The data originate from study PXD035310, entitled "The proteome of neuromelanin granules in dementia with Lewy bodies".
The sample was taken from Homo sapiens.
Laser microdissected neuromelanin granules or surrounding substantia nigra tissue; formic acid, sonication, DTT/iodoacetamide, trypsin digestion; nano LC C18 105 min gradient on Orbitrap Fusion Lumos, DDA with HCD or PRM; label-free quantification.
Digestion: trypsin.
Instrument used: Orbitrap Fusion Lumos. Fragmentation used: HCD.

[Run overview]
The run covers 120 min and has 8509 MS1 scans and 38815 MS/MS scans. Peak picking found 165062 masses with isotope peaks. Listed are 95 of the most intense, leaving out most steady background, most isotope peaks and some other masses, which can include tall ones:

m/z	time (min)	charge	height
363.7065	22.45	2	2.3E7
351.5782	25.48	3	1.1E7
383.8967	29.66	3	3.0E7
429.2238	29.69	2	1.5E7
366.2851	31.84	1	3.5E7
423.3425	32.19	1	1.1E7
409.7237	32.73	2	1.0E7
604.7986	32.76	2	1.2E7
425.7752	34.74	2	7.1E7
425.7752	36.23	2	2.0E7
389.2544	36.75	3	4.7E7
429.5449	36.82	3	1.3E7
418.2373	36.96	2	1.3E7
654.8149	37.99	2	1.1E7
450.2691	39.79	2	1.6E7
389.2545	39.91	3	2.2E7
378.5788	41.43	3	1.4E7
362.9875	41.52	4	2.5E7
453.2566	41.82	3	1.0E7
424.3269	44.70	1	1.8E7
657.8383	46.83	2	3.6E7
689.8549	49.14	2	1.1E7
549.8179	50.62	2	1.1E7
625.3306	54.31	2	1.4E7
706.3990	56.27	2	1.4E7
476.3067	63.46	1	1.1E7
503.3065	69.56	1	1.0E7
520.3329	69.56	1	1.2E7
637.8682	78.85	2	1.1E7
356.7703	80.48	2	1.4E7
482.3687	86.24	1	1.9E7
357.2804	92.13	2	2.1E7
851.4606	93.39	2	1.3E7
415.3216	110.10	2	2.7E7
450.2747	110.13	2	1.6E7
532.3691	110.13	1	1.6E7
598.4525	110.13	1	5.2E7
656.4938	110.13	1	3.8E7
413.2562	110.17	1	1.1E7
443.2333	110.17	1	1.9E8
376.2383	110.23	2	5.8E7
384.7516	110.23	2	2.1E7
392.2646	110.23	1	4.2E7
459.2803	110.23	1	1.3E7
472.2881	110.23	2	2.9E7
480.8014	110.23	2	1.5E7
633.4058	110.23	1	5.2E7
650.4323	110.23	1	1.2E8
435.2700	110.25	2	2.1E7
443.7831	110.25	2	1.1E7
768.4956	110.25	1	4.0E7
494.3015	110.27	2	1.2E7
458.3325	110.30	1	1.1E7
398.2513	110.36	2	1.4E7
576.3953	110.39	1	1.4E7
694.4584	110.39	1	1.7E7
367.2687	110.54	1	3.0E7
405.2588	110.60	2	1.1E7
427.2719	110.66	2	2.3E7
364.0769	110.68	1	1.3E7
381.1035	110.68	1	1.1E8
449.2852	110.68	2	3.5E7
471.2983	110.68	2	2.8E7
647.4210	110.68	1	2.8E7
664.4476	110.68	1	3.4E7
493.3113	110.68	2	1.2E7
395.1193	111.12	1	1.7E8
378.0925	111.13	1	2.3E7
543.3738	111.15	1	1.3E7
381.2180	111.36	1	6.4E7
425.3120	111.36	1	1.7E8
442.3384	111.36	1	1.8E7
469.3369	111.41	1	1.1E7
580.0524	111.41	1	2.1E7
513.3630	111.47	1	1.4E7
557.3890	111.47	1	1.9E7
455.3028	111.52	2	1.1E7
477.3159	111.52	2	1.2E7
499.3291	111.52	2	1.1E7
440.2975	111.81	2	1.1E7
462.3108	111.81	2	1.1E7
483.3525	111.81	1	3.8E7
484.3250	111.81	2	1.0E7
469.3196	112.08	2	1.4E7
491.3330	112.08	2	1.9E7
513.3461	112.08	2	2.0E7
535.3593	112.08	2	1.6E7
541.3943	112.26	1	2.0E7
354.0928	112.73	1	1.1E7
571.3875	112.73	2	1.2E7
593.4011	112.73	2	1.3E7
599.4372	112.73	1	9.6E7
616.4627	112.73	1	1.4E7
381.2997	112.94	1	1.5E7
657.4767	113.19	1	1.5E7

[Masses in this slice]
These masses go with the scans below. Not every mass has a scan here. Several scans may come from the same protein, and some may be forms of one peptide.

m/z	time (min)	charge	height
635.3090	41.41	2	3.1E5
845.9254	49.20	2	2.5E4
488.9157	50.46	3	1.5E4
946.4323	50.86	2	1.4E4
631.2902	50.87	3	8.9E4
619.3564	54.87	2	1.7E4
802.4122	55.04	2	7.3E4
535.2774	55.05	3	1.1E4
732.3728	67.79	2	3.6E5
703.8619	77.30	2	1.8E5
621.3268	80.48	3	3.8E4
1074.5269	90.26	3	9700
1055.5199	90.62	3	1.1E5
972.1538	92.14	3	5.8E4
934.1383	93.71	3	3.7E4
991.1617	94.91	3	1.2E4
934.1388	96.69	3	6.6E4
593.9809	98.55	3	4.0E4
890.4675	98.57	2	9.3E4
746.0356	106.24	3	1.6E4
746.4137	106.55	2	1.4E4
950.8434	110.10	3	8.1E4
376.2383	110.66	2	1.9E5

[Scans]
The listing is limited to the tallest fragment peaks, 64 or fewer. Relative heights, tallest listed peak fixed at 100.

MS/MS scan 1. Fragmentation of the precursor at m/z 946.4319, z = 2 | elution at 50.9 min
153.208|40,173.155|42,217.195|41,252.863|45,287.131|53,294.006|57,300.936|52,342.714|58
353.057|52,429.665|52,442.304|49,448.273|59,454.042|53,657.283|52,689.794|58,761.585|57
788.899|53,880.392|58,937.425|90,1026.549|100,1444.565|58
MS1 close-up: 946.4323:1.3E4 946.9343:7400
Interpreted peaks: y(4) at 448.273, y(15)-NH3++ at 880.392, prec-H2O++ at 937.425, y(9) at 1026.549, b(12) at 1444.565
Assignment: DTEEEDFHVDQVTTVK
Certainty: 0.60

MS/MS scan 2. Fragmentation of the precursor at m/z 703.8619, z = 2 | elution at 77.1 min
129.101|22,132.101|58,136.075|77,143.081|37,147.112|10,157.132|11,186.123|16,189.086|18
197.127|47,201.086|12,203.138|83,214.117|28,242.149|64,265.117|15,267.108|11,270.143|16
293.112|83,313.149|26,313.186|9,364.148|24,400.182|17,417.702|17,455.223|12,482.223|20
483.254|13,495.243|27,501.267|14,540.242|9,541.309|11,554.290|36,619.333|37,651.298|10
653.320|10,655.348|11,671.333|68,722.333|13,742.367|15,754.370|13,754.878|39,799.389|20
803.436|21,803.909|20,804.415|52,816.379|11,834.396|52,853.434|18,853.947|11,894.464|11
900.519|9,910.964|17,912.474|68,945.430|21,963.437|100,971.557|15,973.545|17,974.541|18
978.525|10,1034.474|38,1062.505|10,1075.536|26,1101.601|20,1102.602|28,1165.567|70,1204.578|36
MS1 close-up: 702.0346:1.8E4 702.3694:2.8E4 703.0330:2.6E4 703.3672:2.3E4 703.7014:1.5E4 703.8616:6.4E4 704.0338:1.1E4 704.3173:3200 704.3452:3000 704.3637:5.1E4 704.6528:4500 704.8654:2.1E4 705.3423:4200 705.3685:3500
Interpreted peaks: y(1) at 132.101, imm(Y) at 136.075, b(2) at 143.081, y(2) at 203.138, b(3) at 242.149, internal-PSGA at 313.149, internal-YEA at 364.148, internal-PSGAS at 400.182, b(6) at 483.254, y(4) at 495.243, b(7) at 554.290, b(9) at 742.367, b(10) at 799.389, b(11)-H2O at 894.464, b(11) at 912.474, b(12) at 1075.536, y(12) at 1165.567, b(13) at 1204.578
Assignment: AAVPSGASTGIYEAL
Certainty: 0.99

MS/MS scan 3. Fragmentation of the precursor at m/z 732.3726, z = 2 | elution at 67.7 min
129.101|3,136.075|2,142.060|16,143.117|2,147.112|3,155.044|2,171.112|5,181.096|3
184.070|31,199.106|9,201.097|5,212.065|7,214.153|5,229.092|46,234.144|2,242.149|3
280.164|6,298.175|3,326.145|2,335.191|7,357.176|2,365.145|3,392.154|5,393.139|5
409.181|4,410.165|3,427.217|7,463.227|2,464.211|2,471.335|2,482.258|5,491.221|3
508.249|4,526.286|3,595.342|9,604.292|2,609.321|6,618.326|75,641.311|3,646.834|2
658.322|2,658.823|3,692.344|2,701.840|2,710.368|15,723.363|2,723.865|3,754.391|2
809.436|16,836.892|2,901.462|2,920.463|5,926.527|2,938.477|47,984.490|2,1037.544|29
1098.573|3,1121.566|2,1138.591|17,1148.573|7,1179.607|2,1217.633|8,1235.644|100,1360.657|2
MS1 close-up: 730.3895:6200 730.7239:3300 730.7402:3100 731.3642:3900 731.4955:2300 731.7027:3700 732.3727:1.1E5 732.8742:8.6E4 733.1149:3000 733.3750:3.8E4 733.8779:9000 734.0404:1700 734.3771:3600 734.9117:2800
Interpreted peaks: y(1)-H2O at 129.101, y(1) at 147.112, internal-PT-CO at 171.112, internal-PT-H2O at 181.096, internal-PT at 199.106, a(2) at 201.097, b(2)-NH3 at 212.065, b(2) at 229.092, y(2) at 234.144, internal-PTV-H2O at 280.164, internal-PTV at 298.175, b(3) at 326.145, y(3) at 335.191, b(4)-H2O at 409.181, b(4)-NH3 at 410.165, internal-PTVE at 427.217, y(4) at 482.258, b(5)-H2O at 508.249, internal-PTVEV at 526.286, y(5) at 595.342, y(11)-H2O++ at 609.321, y(11)++ at 618.326, internal-PTVEVD at 641.311, y(6) at 710.368, prec-H2O++ at 723.363, prec-H2O++ 13C at 723.865, y(7) at 809.436, y(8)-H2O at 920.463, y(8) at 938.477, y(9) at 1037.544, y(10)-NH3 at 1121.566, y(10) at 1138.591, y(11)-H2O at 1217.633, y(11) at 1235.644
Assignment: [Carbamidomethyl]-GNPTVEVDLFTSK
Certainty: 0.60

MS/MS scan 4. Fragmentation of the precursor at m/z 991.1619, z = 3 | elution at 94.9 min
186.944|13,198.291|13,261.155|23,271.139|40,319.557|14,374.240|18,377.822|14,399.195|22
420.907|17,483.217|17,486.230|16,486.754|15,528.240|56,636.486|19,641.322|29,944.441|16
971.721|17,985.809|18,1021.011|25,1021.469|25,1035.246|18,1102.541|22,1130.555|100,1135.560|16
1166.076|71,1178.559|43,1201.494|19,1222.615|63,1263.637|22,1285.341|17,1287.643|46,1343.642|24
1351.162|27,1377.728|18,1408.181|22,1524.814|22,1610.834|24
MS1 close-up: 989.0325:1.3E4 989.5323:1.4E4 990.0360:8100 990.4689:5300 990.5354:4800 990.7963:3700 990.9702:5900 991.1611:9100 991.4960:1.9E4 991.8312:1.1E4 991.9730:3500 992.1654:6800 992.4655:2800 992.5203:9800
Interpreted peaks: y(2) at 261.155, b(2) at 271.139, y(3) at 374.240, b(3) at 399.195, b(4) at 528.240, b(5) at 641.322, y(20)++ at 1130.555, y(9) at 1135.560, y(21)++ at 1166.076, y(22)++ at 1222.615, y(10) at 1263.637, y(24)++ at 1351.162, y(25)++ at 1408.181, y(13) at 1610.834
Assignment: [Carbamidomethyl]-VNQELAGYTGGDVSFIKEDFELQLNK
Certainty: 0.35

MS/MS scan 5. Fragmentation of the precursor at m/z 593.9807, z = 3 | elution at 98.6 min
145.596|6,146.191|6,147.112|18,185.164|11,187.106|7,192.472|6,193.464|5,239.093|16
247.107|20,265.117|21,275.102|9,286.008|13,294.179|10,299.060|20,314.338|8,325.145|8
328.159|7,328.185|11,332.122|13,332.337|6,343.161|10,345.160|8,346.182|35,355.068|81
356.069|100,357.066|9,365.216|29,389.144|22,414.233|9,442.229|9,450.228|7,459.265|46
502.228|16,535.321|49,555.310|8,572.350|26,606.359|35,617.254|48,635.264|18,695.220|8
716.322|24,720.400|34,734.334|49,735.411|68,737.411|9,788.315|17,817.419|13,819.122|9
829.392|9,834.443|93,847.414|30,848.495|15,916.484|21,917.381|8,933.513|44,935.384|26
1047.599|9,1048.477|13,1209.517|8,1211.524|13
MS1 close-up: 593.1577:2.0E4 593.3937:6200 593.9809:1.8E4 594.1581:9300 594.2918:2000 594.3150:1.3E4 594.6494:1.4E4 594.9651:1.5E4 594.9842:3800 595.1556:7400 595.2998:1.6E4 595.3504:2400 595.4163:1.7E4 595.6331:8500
Interpreted peaks: y(1) at 147.112, a(2) at 265.117, b(2)-H2O at 275.102, y(2) at 294.179, internal-VNN at 328.159, internal-LDV at 328.185, b(3)-H2O at 332.122, internal-GGLD at 343.161, y(3) at 365.216, b(4)-H2O at 389.144, b(5)-H2O at 502.228, y(5) at 535.321, y(6) at 606.359, b(6)-H2O at 617.254, b(6) at 635.264, b(7)-H2O at 716.322, y(7) at 720.400, b(7) at 734.334, y(15)-H2O++ at 735.411, y(8)-NH3 at 817.419, y(8) at 834.443, b(8) at 847.414, y(9)-NH3 at 916.484, y(9) at 933.513
Assignment: EYGGLDVLVNNAGIAFK
Certainty: 0.99

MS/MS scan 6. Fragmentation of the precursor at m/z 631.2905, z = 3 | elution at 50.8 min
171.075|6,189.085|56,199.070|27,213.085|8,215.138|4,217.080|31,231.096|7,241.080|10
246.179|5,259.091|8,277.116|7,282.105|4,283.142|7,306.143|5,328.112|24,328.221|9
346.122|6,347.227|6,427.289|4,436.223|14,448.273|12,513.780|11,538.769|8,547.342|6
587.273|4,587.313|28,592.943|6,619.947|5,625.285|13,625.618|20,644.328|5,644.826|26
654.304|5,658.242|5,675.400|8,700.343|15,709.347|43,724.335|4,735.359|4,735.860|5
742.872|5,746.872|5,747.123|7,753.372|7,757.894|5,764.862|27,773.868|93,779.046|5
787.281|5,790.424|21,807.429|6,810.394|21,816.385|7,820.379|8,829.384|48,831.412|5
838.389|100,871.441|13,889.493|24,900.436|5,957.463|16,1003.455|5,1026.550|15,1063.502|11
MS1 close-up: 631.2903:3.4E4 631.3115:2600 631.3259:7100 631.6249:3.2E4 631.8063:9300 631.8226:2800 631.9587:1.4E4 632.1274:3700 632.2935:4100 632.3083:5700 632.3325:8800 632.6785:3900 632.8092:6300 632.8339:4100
Interpreted peaks: a(2) at 189.085, b(2)-H2O at 199.070, internal-TE-H2O at 213.085, b(2) at 217.080, internal-TE at 231.096, internal-EE-H2O at 241.080, y(2) at 246.179, internal-EE at 259.091, b(3)-H2O at 328.112, b(3) at 346.122, y(3) at 347.227, y(4) at 448.273, y(9)++ at 513.780, y(5) at 547.342, y(10)++ at 587.313, y(15)+++ at 592.943, prec-H2O+++ at 625.285, prec-H2O+++ 13C at 625.618, y(11)++ at 644.826, y(6) at 675.400, y(12)-H2O++ at 700.343, y(12)++ at 709.347, y(13)-H2O++ at 764.862, y(13)++ at 773.868, y(7) at 790.424, y(14)-H2O++ at 829.384, y(14)++ at 838.389, y(8) at 889.493, y(9) at 1026.550
Assignment: DTEEEDFHVDQVTTVK
Certainty: 0.99

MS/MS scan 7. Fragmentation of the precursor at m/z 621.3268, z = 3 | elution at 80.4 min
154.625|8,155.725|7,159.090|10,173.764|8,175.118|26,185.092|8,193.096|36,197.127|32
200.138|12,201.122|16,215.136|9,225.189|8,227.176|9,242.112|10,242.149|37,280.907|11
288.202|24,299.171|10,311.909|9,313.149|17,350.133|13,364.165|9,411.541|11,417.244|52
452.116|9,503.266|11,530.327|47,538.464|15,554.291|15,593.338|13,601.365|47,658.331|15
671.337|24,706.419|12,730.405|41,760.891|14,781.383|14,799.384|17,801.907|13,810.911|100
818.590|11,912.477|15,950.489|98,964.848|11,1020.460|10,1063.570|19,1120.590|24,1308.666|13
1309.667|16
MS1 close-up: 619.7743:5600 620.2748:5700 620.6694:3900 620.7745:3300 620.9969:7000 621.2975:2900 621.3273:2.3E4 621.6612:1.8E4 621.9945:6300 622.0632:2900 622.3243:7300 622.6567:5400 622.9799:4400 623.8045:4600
Interpreted peaks: none
Assignment: unassigned

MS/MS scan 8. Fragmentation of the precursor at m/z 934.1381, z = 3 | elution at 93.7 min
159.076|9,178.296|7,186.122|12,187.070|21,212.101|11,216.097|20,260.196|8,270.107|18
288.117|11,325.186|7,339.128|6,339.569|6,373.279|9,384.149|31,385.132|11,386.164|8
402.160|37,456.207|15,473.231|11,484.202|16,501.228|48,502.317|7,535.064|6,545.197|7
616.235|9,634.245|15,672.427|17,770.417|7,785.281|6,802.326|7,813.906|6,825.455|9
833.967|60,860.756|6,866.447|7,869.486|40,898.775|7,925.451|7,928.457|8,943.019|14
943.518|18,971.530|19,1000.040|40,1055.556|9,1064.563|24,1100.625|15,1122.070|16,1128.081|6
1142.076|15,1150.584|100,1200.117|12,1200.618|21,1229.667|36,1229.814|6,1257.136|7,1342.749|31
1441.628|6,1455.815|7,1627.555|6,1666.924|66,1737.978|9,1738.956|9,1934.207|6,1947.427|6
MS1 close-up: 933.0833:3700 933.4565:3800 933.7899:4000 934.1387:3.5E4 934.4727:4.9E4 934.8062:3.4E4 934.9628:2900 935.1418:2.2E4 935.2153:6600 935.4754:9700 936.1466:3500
Interpreted peaks: a(2) at 159.076, b(2) at 187.070, internal-PN at 212.101, internal-TN at 216.097, y(2) at 260.196, b(3)-H2O at 270.107, b(3) at 288.117, internal-PNI at 325.186, y(3) at 373.279, b(4)-H2O at 384.149, b(4)-NH3 at 385.132, internal-NVGD at 386.164, b(4) at 402.160, a(5) at 473.231, b(5)-NH3 at 484.202, b(5) at 501.228, y(4) at 502.317, y(6) at 672.427, y(14)-NH3++ at 825.455, y(14)++ at 833.967, y(15)++ at 869.486, prec-NH3+++ at 928.457, y(16)++ at 943.019, y(16)++ 13C at 943.518, y(17)++ at 971.530, y(18)++ at 1000.040, y(19)-H2O++ at 1055.556, y(19)++ at 1064.563, y(9) at 1100.625, y(20)++ at 1122.070, y(21)-NH3++ at 1142.076, y(21)++ at 1150.584, y(22)++ at 1200.117, y(22)++ 13C at 1200.618, y(10) at 1229.667, y(23)++ at 1257.136, y(11) at 1342.749, y(14) at 1666.924, y(15) at 1737.978
Assignment: DATNVGDEGGFAPNILENK[Carbamidomethyl]EGLELLK
Certainty: 0.40
Next best: DATNVGDEGGFAPNILENKE[Carbamidomethyl]GLELLK (0.30)
Localization is not certain.

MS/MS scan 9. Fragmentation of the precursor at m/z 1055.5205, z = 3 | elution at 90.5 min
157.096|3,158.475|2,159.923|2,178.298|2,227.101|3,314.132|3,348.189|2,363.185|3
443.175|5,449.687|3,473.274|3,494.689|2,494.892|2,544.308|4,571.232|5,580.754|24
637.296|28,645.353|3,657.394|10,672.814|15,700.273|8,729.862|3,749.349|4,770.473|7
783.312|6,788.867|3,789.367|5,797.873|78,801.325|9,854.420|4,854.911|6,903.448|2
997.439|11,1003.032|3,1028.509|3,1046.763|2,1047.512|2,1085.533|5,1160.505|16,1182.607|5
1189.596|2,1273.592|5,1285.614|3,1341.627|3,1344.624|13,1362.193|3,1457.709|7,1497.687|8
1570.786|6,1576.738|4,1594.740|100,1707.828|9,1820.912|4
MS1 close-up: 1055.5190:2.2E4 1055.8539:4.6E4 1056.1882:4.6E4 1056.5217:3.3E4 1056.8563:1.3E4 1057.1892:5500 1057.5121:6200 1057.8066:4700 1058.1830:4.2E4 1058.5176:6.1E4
Interpreted peaks: a(2) at 157.096, b(3) at 314.132, internal-YLA at 348.189, y(3) at 363.185, b(4) at 443.175, internal-PVYL at 473.274, internal-PVYLA at 544.308, b(6) at 571.232, internal-PVYLAL at 657.394, b(7) at 700.273, y(14)++ at 749.349, b(8)-H2O at 783.312, y(15)-H2O++ at 788.867, y(15)-NH3++ at 789.367, y(15)++ at 797.873, b(8) at 801.325, y(16)++ at 854.420, b(10) at 997.439, y(9) at 1028.509, y(10) at 1085.533, b(11) at 1160.505, y(22)++ at 1182.607, b(12) at 1273.592, y(12) at 1285.614, b(13) at 1344.624, b(14) at 1457.709, y(14) at 1497.687, b(15) at 1570.786, y(15)-H2O at 1576.738, y(15) at 1594.740, y(16) at 1707.828, y(17) at 1820.912
Assignment: PSEEGAETPVYLALLPPDAEGPHGQFVSEK
Certainty: 0.55
Next best: SPEEGAETPVYLALLPPDAEGPHGQFVSEK (0.20)
The peaks leave doubt about the order of one residue pair.

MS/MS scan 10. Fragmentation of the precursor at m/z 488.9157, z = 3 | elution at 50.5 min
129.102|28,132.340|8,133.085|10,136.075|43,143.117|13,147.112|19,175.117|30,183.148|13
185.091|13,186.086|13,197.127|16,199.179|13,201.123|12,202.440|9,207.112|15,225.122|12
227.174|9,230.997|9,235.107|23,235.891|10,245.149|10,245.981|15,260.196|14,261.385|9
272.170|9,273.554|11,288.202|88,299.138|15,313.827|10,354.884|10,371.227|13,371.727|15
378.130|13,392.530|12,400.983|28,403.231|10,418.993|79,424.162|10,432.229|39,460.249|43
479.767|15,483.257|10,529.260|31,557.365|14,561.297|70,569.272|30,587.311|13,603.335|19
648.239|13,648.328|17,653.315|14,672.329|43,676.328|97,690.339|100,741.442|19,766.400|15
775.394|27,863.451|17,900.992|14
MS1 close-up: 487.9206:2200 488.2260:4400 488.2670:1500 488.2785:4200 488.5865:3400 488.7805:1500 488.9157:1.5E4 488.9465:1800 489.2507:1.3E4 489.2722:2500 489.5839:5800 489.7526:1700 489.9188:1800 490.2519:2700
Interpreted peaks: y(1) at 175.117, y(2) at 288.202, y(3) at 403.231, y(4) at 460.249, b(4) at 529.260, y(5) at 561.297, a(5) at 648.328, y(6)-H2O at 672.329, b(5) at 676.328, y(6) at 690.339, b(6) at 775.394
Assignment: KLDD[Carbamidomethyl]FVETGDIR
Certainty: 0.30
Next best: KLD[Carbamidomethyl]DFVETGDIR (0.30); [Carbamidomethyl]-KLDDFVETGDIR (0.10)
Localization is not certain.

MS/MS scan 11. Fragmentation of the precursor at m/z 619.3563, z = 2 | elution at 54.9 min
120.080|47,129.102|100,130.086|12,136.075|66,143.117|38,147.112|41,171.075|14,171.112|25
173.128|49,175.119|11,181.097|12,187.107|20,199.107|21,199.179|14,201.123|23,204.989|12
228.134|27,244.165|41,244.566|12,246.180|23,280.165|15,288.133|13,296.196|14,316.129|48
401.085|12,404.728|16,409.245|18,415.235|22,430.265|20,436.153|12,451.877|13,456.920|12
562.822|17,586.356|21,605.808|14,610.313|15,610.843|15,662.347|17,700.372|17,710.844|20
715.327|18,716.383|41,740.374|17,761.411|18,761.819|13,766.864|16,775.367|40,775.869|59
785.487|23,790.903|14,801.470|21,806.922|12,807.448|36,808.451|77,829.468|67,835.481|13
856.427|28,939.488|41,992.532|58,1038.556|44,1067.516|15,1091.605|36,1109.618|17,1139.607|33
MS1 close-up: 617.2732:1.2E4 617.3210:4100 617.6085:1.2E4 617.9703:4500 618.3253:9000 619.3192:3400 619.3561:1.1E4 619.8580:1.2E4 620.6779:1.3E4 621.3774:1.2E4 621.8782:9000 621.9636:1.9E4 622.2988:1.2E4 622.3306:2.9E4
Interpreted peaks: none
Assignment: unassigned

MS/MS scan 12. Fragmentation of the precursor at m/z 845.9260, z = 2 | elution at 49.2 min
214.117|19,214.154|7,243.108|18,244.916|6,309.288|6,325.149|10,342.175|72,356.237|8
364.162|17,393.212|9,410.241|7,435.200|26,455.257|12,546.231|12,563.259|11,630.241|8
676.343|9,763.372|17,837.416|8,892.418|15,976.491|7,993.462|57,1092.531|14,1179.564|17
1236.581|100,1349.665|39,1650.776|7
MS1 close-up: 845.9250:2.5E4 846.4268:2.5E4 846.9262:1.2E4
Interpreted peaks: none
Assignment: none found

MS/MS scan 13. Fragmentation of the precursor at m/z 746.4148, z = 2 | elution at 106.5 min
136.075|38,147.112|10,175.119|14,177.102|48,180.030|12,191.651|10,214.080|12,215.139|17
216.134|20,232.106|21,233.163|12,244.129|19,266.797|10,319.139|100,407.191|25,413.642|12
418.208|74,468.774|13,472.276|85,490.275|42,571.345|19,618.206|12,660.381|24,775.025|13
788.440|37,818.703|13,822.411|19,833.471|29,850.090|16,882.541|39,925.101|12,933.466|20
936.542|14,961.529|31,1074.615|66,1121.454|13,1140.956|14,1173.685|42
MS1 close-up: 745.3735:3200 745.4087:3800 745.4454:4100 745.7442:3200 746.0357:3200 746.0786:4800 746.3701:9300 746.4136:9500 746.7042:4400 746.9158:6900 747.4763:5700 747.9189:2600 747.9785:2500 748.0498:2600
Interpreted peaks: imm(Y) at 136.075, y(1) at 147.112, a(1) at 177.102, b(2) at 319.139, b(3) at 418.208, y(4) at 472.276, y(5) at 571.345, b(6) at 822.411, y(7) at 833.471, y(8) at 961.529, y(9) at 1074.615, y(10) at 1173.685
Assignment: [Carbamidomethyl]-FNVLQYVVPEVK
Certainty: 0.70

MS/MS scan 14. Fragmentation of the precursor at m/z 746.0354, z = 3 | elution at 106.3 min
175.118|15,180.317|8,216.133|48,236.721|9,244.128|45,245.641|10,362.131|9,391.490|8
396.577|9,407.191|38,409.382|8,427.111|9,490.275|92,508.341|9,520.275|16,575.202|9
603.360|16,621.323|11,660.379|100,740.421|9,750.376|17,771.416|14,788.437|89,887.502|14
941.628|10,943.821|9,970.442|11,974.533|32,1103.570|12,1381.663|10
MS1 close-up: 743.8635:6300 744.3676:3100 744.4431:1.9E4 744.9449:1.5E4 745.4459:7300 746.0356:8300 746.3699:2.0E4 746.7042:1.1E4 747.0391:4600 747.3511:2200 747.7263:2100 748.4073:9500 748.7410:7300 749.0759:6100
Interpreted peaks: y(1) at 175.118, a(2) at 216.133, b(2) at 244.128, y(4)++ at 245.641, b(3) at 407.191, y(4) at 490.275, b(4) at 520.275, y(5) at 603.360, b(5) at 621.323, y(6) at 660.379, b(6)-H2O at 750.376, y(7)-NH3 at 771.416, y(7) at 788.437, y(8) at 887.502, b(8) at 970.442, y(9) at 974.533, y(10) at 1103.570, y(12) at 1381.663
Assignment: [Carbamidomethyl]-SVYITFSDYESVQGLPAFR
Certainty: 0.75

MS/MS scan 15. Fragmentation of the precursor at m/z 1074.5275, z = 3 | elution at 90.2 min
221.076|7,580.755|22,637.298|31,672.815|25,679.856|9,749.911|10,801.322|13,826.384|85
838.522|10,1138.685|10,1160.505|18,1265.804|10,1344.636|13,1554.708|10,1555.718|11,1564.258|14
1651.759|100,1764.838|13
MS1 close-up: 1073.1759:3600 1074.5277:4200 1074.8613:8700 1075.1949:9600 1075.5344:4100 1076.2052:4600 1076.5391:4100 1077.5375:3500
Interpreted peaks: b(8) at 801.322, y(15)++ at 826.384, b(11) at 1160.505, b(13) at 1344.636, y(14) at 1554.708, y(14) 13C at 1555.718, y(15) at 1651.759, y(16) at 1764.838
Assignment: SPEEGAETPVYLALLPPDAEGPH[Carbamidomethyl]GQFVSEK
Certainty: 0.20
Next best: SPEEGAETPVYLALLPPD[Carbamidomethyl]AEGPHGQFVSEK (0.05); SPEEGAETPVYLALLPPDAEGPHGQFVSE[Carbamidomethyl]K (0.05); SPEEGAETPVYLALLPPDAE[Carbamidomethyl]GPHGQFVSEK (0.05)
Localization is not certain.

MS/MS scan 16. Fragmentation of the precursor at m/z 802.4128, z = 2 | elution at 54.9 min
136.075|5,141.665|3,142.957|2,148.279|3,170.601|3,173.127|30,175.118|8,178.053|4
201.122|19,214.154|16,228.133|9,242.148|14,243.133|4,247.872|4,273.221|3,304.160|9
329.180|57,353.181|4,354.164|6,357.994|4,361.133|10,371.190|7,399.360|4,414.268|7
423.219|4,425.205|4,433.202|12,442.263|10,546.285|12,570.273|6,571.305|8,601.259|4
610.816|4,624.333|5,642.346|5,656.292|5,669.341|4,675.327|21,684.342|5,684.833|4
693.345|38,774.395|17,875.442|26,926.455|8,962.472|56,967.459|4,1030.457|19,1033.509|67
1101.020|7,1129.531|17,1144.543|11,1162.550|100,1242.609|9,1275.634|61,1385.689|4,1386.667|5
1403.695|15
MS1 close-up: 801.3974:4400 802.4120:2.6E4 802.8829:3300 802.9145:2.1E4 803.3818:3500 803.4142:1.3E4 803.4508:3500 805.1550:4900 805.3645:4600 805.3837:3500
Interpreted peaks: a(2) at 173.127, y(1) at 175.118, b(2) at 201.122, internal-QI-CO at 214.154, internal-VQ at 228.133, internal-QI at 242.148, internal-IE at 243.133, y(2) at 304.160, b(3) at 329.180, internal-QIE-H2O at 353.181, internal-QIE at 371.190, a(4) at 414.268, y(3) at 433.202, b(4) at 442.263, y(4) at 546.285, b(5) at 571.305, b(6)-H2O at 624.333, b(6) at 642.346, y(5) at 675.327, y(12)-H2O++ at 693.345, y(6) at 774.395, y(7) at 875.442, y(8) at 962.472, y(9) at 1033.509, y(10)-H2O at 1144.543, y(10) at 1162.550, y(11) at 1275.634, y(12)-H2O at 1385.689, y(12)-NH3 at 1386.667, y(12) at 1403.695
Assignment: TVQIEASTVEIEER
Certainty: 0.99
Likely interfering peptide: SSGEIVYC[Carbamidomethyl]GQVFEK, 2+, precursor 801.88. Ions: b(4) at 361.133, y(3) at 423.219, y(8) at 1030.457, y(9) at 1129.531, y(10) at 1242.609

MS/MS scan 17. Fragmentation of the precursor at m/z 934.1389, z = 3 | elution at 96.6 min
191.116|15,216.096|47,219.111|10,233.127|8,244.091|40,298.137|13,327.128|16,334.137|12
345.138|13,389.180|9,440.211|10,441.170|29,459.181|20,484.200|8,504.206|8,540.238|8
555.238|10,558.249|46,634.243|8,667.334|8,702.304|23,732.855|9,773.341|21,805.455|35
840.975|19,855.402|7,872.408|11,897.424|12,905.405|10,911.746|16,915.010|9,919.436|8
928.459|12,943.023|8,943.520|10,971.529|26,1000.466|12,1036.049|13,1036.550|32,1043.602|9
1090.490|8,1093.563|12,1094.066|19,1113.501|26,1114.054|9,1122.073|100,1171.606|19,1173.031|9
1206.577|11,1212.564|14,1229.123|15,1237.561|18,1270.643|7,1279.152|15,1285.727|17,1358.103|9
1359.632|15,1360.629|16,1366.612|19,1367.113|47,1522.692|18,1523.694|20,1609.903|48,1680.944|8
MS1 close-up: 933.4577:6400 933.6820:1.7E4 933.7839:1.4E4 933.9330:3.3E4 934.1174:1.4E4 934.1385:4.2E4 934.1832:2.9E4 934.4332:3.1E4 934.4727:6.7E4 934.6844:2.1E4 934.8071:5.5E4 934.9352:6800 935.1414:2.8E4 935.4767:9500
Interpreted peaks: internal-FA-CO at 191.116, a(2) at 216.096, internal-FA at 219.111, b(2) at 244.091, b(3)-H2O at 327.128, b(3) at 345.138, b(4)-H2O at 441.170, b(4) at 459.181, b(5)-H2O at 540.238, b(5) at 558.249, y(14)++ at 805.455, y(15)++ at 840.975, prec-NH3+++ at 928.459, y(17)++ at 943.023, y(17)++ 13C at 943.520, y(18)++ at 971.529, b(19)++ at 1000.466, y(19)++ at 1036.049, y(19)++ 13C at 1036.550, y(9) at 1043.602, y(20)++ at 1093.563, y(20)++ 13C at 1094.066, y(21)++ at 1122.073, y(22)++ at 1171.606, y(24)-NH3++ at 1270.643, y(24)++ at 1279.152, y(11) at 1285.727, y(14) at 1609.903, y(15) at 1680.944
Assignment: [Carbamidomethyl]-DATNVGDEGGFAPNILENKEGLELLK
Certainty: 0.70

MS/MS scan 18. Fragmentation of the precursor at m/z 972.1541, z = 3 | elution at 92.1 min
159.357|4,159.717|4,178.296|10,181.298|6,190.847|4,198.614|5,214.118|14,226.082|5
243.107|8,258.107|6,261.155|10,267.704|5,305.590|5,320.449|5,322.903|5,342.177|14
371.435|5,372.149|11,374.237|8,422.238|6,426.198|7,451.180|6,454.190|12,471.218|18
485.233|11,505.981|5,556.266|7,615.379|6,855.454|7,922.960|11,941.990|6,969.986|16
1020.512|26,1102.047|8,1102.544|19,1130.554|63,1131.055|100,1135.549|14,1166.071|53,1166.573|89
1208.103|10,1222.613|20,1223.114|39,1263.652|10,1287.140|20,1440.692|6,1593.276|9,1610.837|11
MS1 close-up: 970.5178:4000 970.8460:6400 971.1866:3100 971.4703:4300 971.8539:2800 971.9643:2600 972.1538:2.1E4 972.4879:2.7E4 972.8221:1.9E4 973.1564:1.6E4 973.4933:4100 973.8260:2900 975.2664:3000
Interpreted peaks: b(2) at 214.118, internal-NQ at 243.107, internal-QE at 258.107, y(2) at 261.155, b(3) at 342.177, internal-NQE at 372.149, y(3) at 374.237, b(4)-NH3 at 454.190, b(4) at 471.218, internal-NQEL at 485.233, y(5) at 615.379, y(14)++ at 855.454, y(17)++ at 969.986, y(18)++ at 1020.512, y(19)++ at 1102.047, y(19)++ 13C at 1102.544, y(20)++ at 1130.554, y(20)++ 13C at 1131.055, y(9) at 1135.549, y(21)++ at 1166.071, y(21)++ 13C at 1166.573, y(22)++ at 1222.613, y(22)++ 13C at 1223.114, y(10) at 1263.652, y(23)++ at 1287.140, y(13) at 1610.837
Assignment: VNQELAGYTGGDVSFIKEDFELQLNK
Certainty: 0.99

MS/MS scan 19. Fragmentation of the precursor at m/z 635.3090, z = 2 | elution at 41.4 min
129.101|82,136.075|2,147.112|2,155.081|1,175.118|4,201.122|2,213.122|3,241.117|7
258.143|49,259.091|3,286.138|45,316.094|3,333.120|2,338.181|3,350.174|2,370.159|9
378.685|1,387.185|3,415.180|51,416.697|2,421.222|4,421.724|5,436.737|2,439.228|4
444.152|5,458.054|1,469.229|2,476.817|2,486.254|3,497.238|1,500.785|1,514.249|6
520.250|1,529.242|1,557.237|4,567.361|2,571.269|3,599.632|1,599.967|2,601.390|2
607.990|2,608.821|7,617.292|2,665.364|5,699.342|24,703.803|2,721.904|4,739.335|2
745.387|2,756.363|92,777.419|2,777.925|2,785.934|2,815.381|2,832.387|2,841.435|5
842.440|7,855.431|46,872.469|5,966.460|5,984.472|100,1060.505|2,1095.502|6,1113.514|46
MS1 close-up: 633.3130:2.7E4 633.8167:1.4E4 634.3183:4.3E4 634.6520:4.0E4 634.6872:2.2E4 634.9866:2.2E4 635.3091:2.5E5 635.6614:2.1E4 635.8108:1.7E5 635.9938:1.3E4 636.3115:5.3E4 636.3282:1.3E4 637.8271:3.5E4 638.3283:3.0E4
Interpreted peaks: a(1) at 129.101, imm(Y) at 136.075, internal-GP at 155.081, y(1) at 175.118, a(2) at 258.143, internal-EE at 259.091, b(2) at 286.138, y(2) at 338.181, y(5)++ at 350.174, y(6)++ at 378.685, a(3) at 387.185, b(3) at 415.180, y(3) at 439.228, a(4) at 486.254, b(4) at 514.249, b(5) at 571.269, y(5) at 699.342, y(6)-NH3 at 739.335, y(6) at 756.363, y(7) at 855.431, y(8)-H2O at 966.460, y(8) at 984.472, b(9) at 1095.502, y(9) at 1113.514
Assignment: [Carbamidomethyl]-VEEVGPYTYR
Certainty: 0.85

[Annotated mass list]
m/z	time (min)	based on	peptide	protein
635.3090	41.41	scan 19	[Carbamidomethyl]-VEEVGPYTYR	SCARB2
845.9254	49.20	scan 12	no label	-
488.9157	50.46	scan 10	KLDD[Carbamidomethyl]FVETGDIR (only a guess)	SCARB2, if the peptide is right
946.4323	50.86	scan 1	DTEEEDFHVDQVTTVK (uncertain)	SERPINA1, if the peptide is right
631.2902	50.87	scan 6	DTEEEDFHVDQVTTVK	SERPINA1
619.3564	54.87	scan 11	no label	-
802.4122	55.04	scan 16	TVQIEASTVEIEER	SEPTIN2
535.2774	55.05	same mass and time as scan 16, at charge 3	TVQIEASTVEIEER	SEPTIN2
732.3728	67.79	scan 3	[Carbamidomethyl]-GNPTVEVDLFTSK (uncertain)	ENO1, if the peptide is right
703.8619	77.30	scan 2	AAVPSGASTGIYEAL	ENO1 (or a close relative)
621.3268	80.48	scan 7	no label	-
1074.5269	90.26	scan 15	SPEEGAETPVYLALLPPDAEGPH[Carbamidomethyl]GQFVSEK (only a guess)	CBR1, if the peptide is right
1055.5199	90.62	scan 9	PSEEGAETPVYLALLPPDAEGPHGQFVSEK (uncertain)	-
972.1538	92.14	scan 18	VNQELAGYTGGDVSFIKEDFELQLNK	SAMM50
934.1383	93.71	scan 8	DATNVGDEGGFAPNILENK[Carbamidomethyl]EGLELLK (only a guess)	ENO1, if the peptide is right
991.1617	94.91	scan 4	[Carbamidomethyl]-VNQELAGYTGGDVSFIKEDFELQLNK (only a guess)	SAMM50, if the peptide is right
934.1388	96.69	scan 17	[Carbamidomethyl]-DATNVGDEGGFAPNILENKEGLELLK (uncertain)	ENO1, if the peptide is right
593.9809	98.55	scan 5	EYGGLDVLVNNAGIAFK	CBR1
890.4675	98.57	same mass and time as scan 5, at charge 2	EYGGLDVLVNNAGIAFK	CBR1
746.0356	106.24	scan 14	[Carbamidomethyl]-SVYITFSDYESVQGLPAFR (uncertain)	SCARB2, if the peptide is right
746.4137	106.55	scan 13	[Carbamidomethyl]-FNVLQYVVPEVK (uncertain)	EIF3A, if the peptide is right
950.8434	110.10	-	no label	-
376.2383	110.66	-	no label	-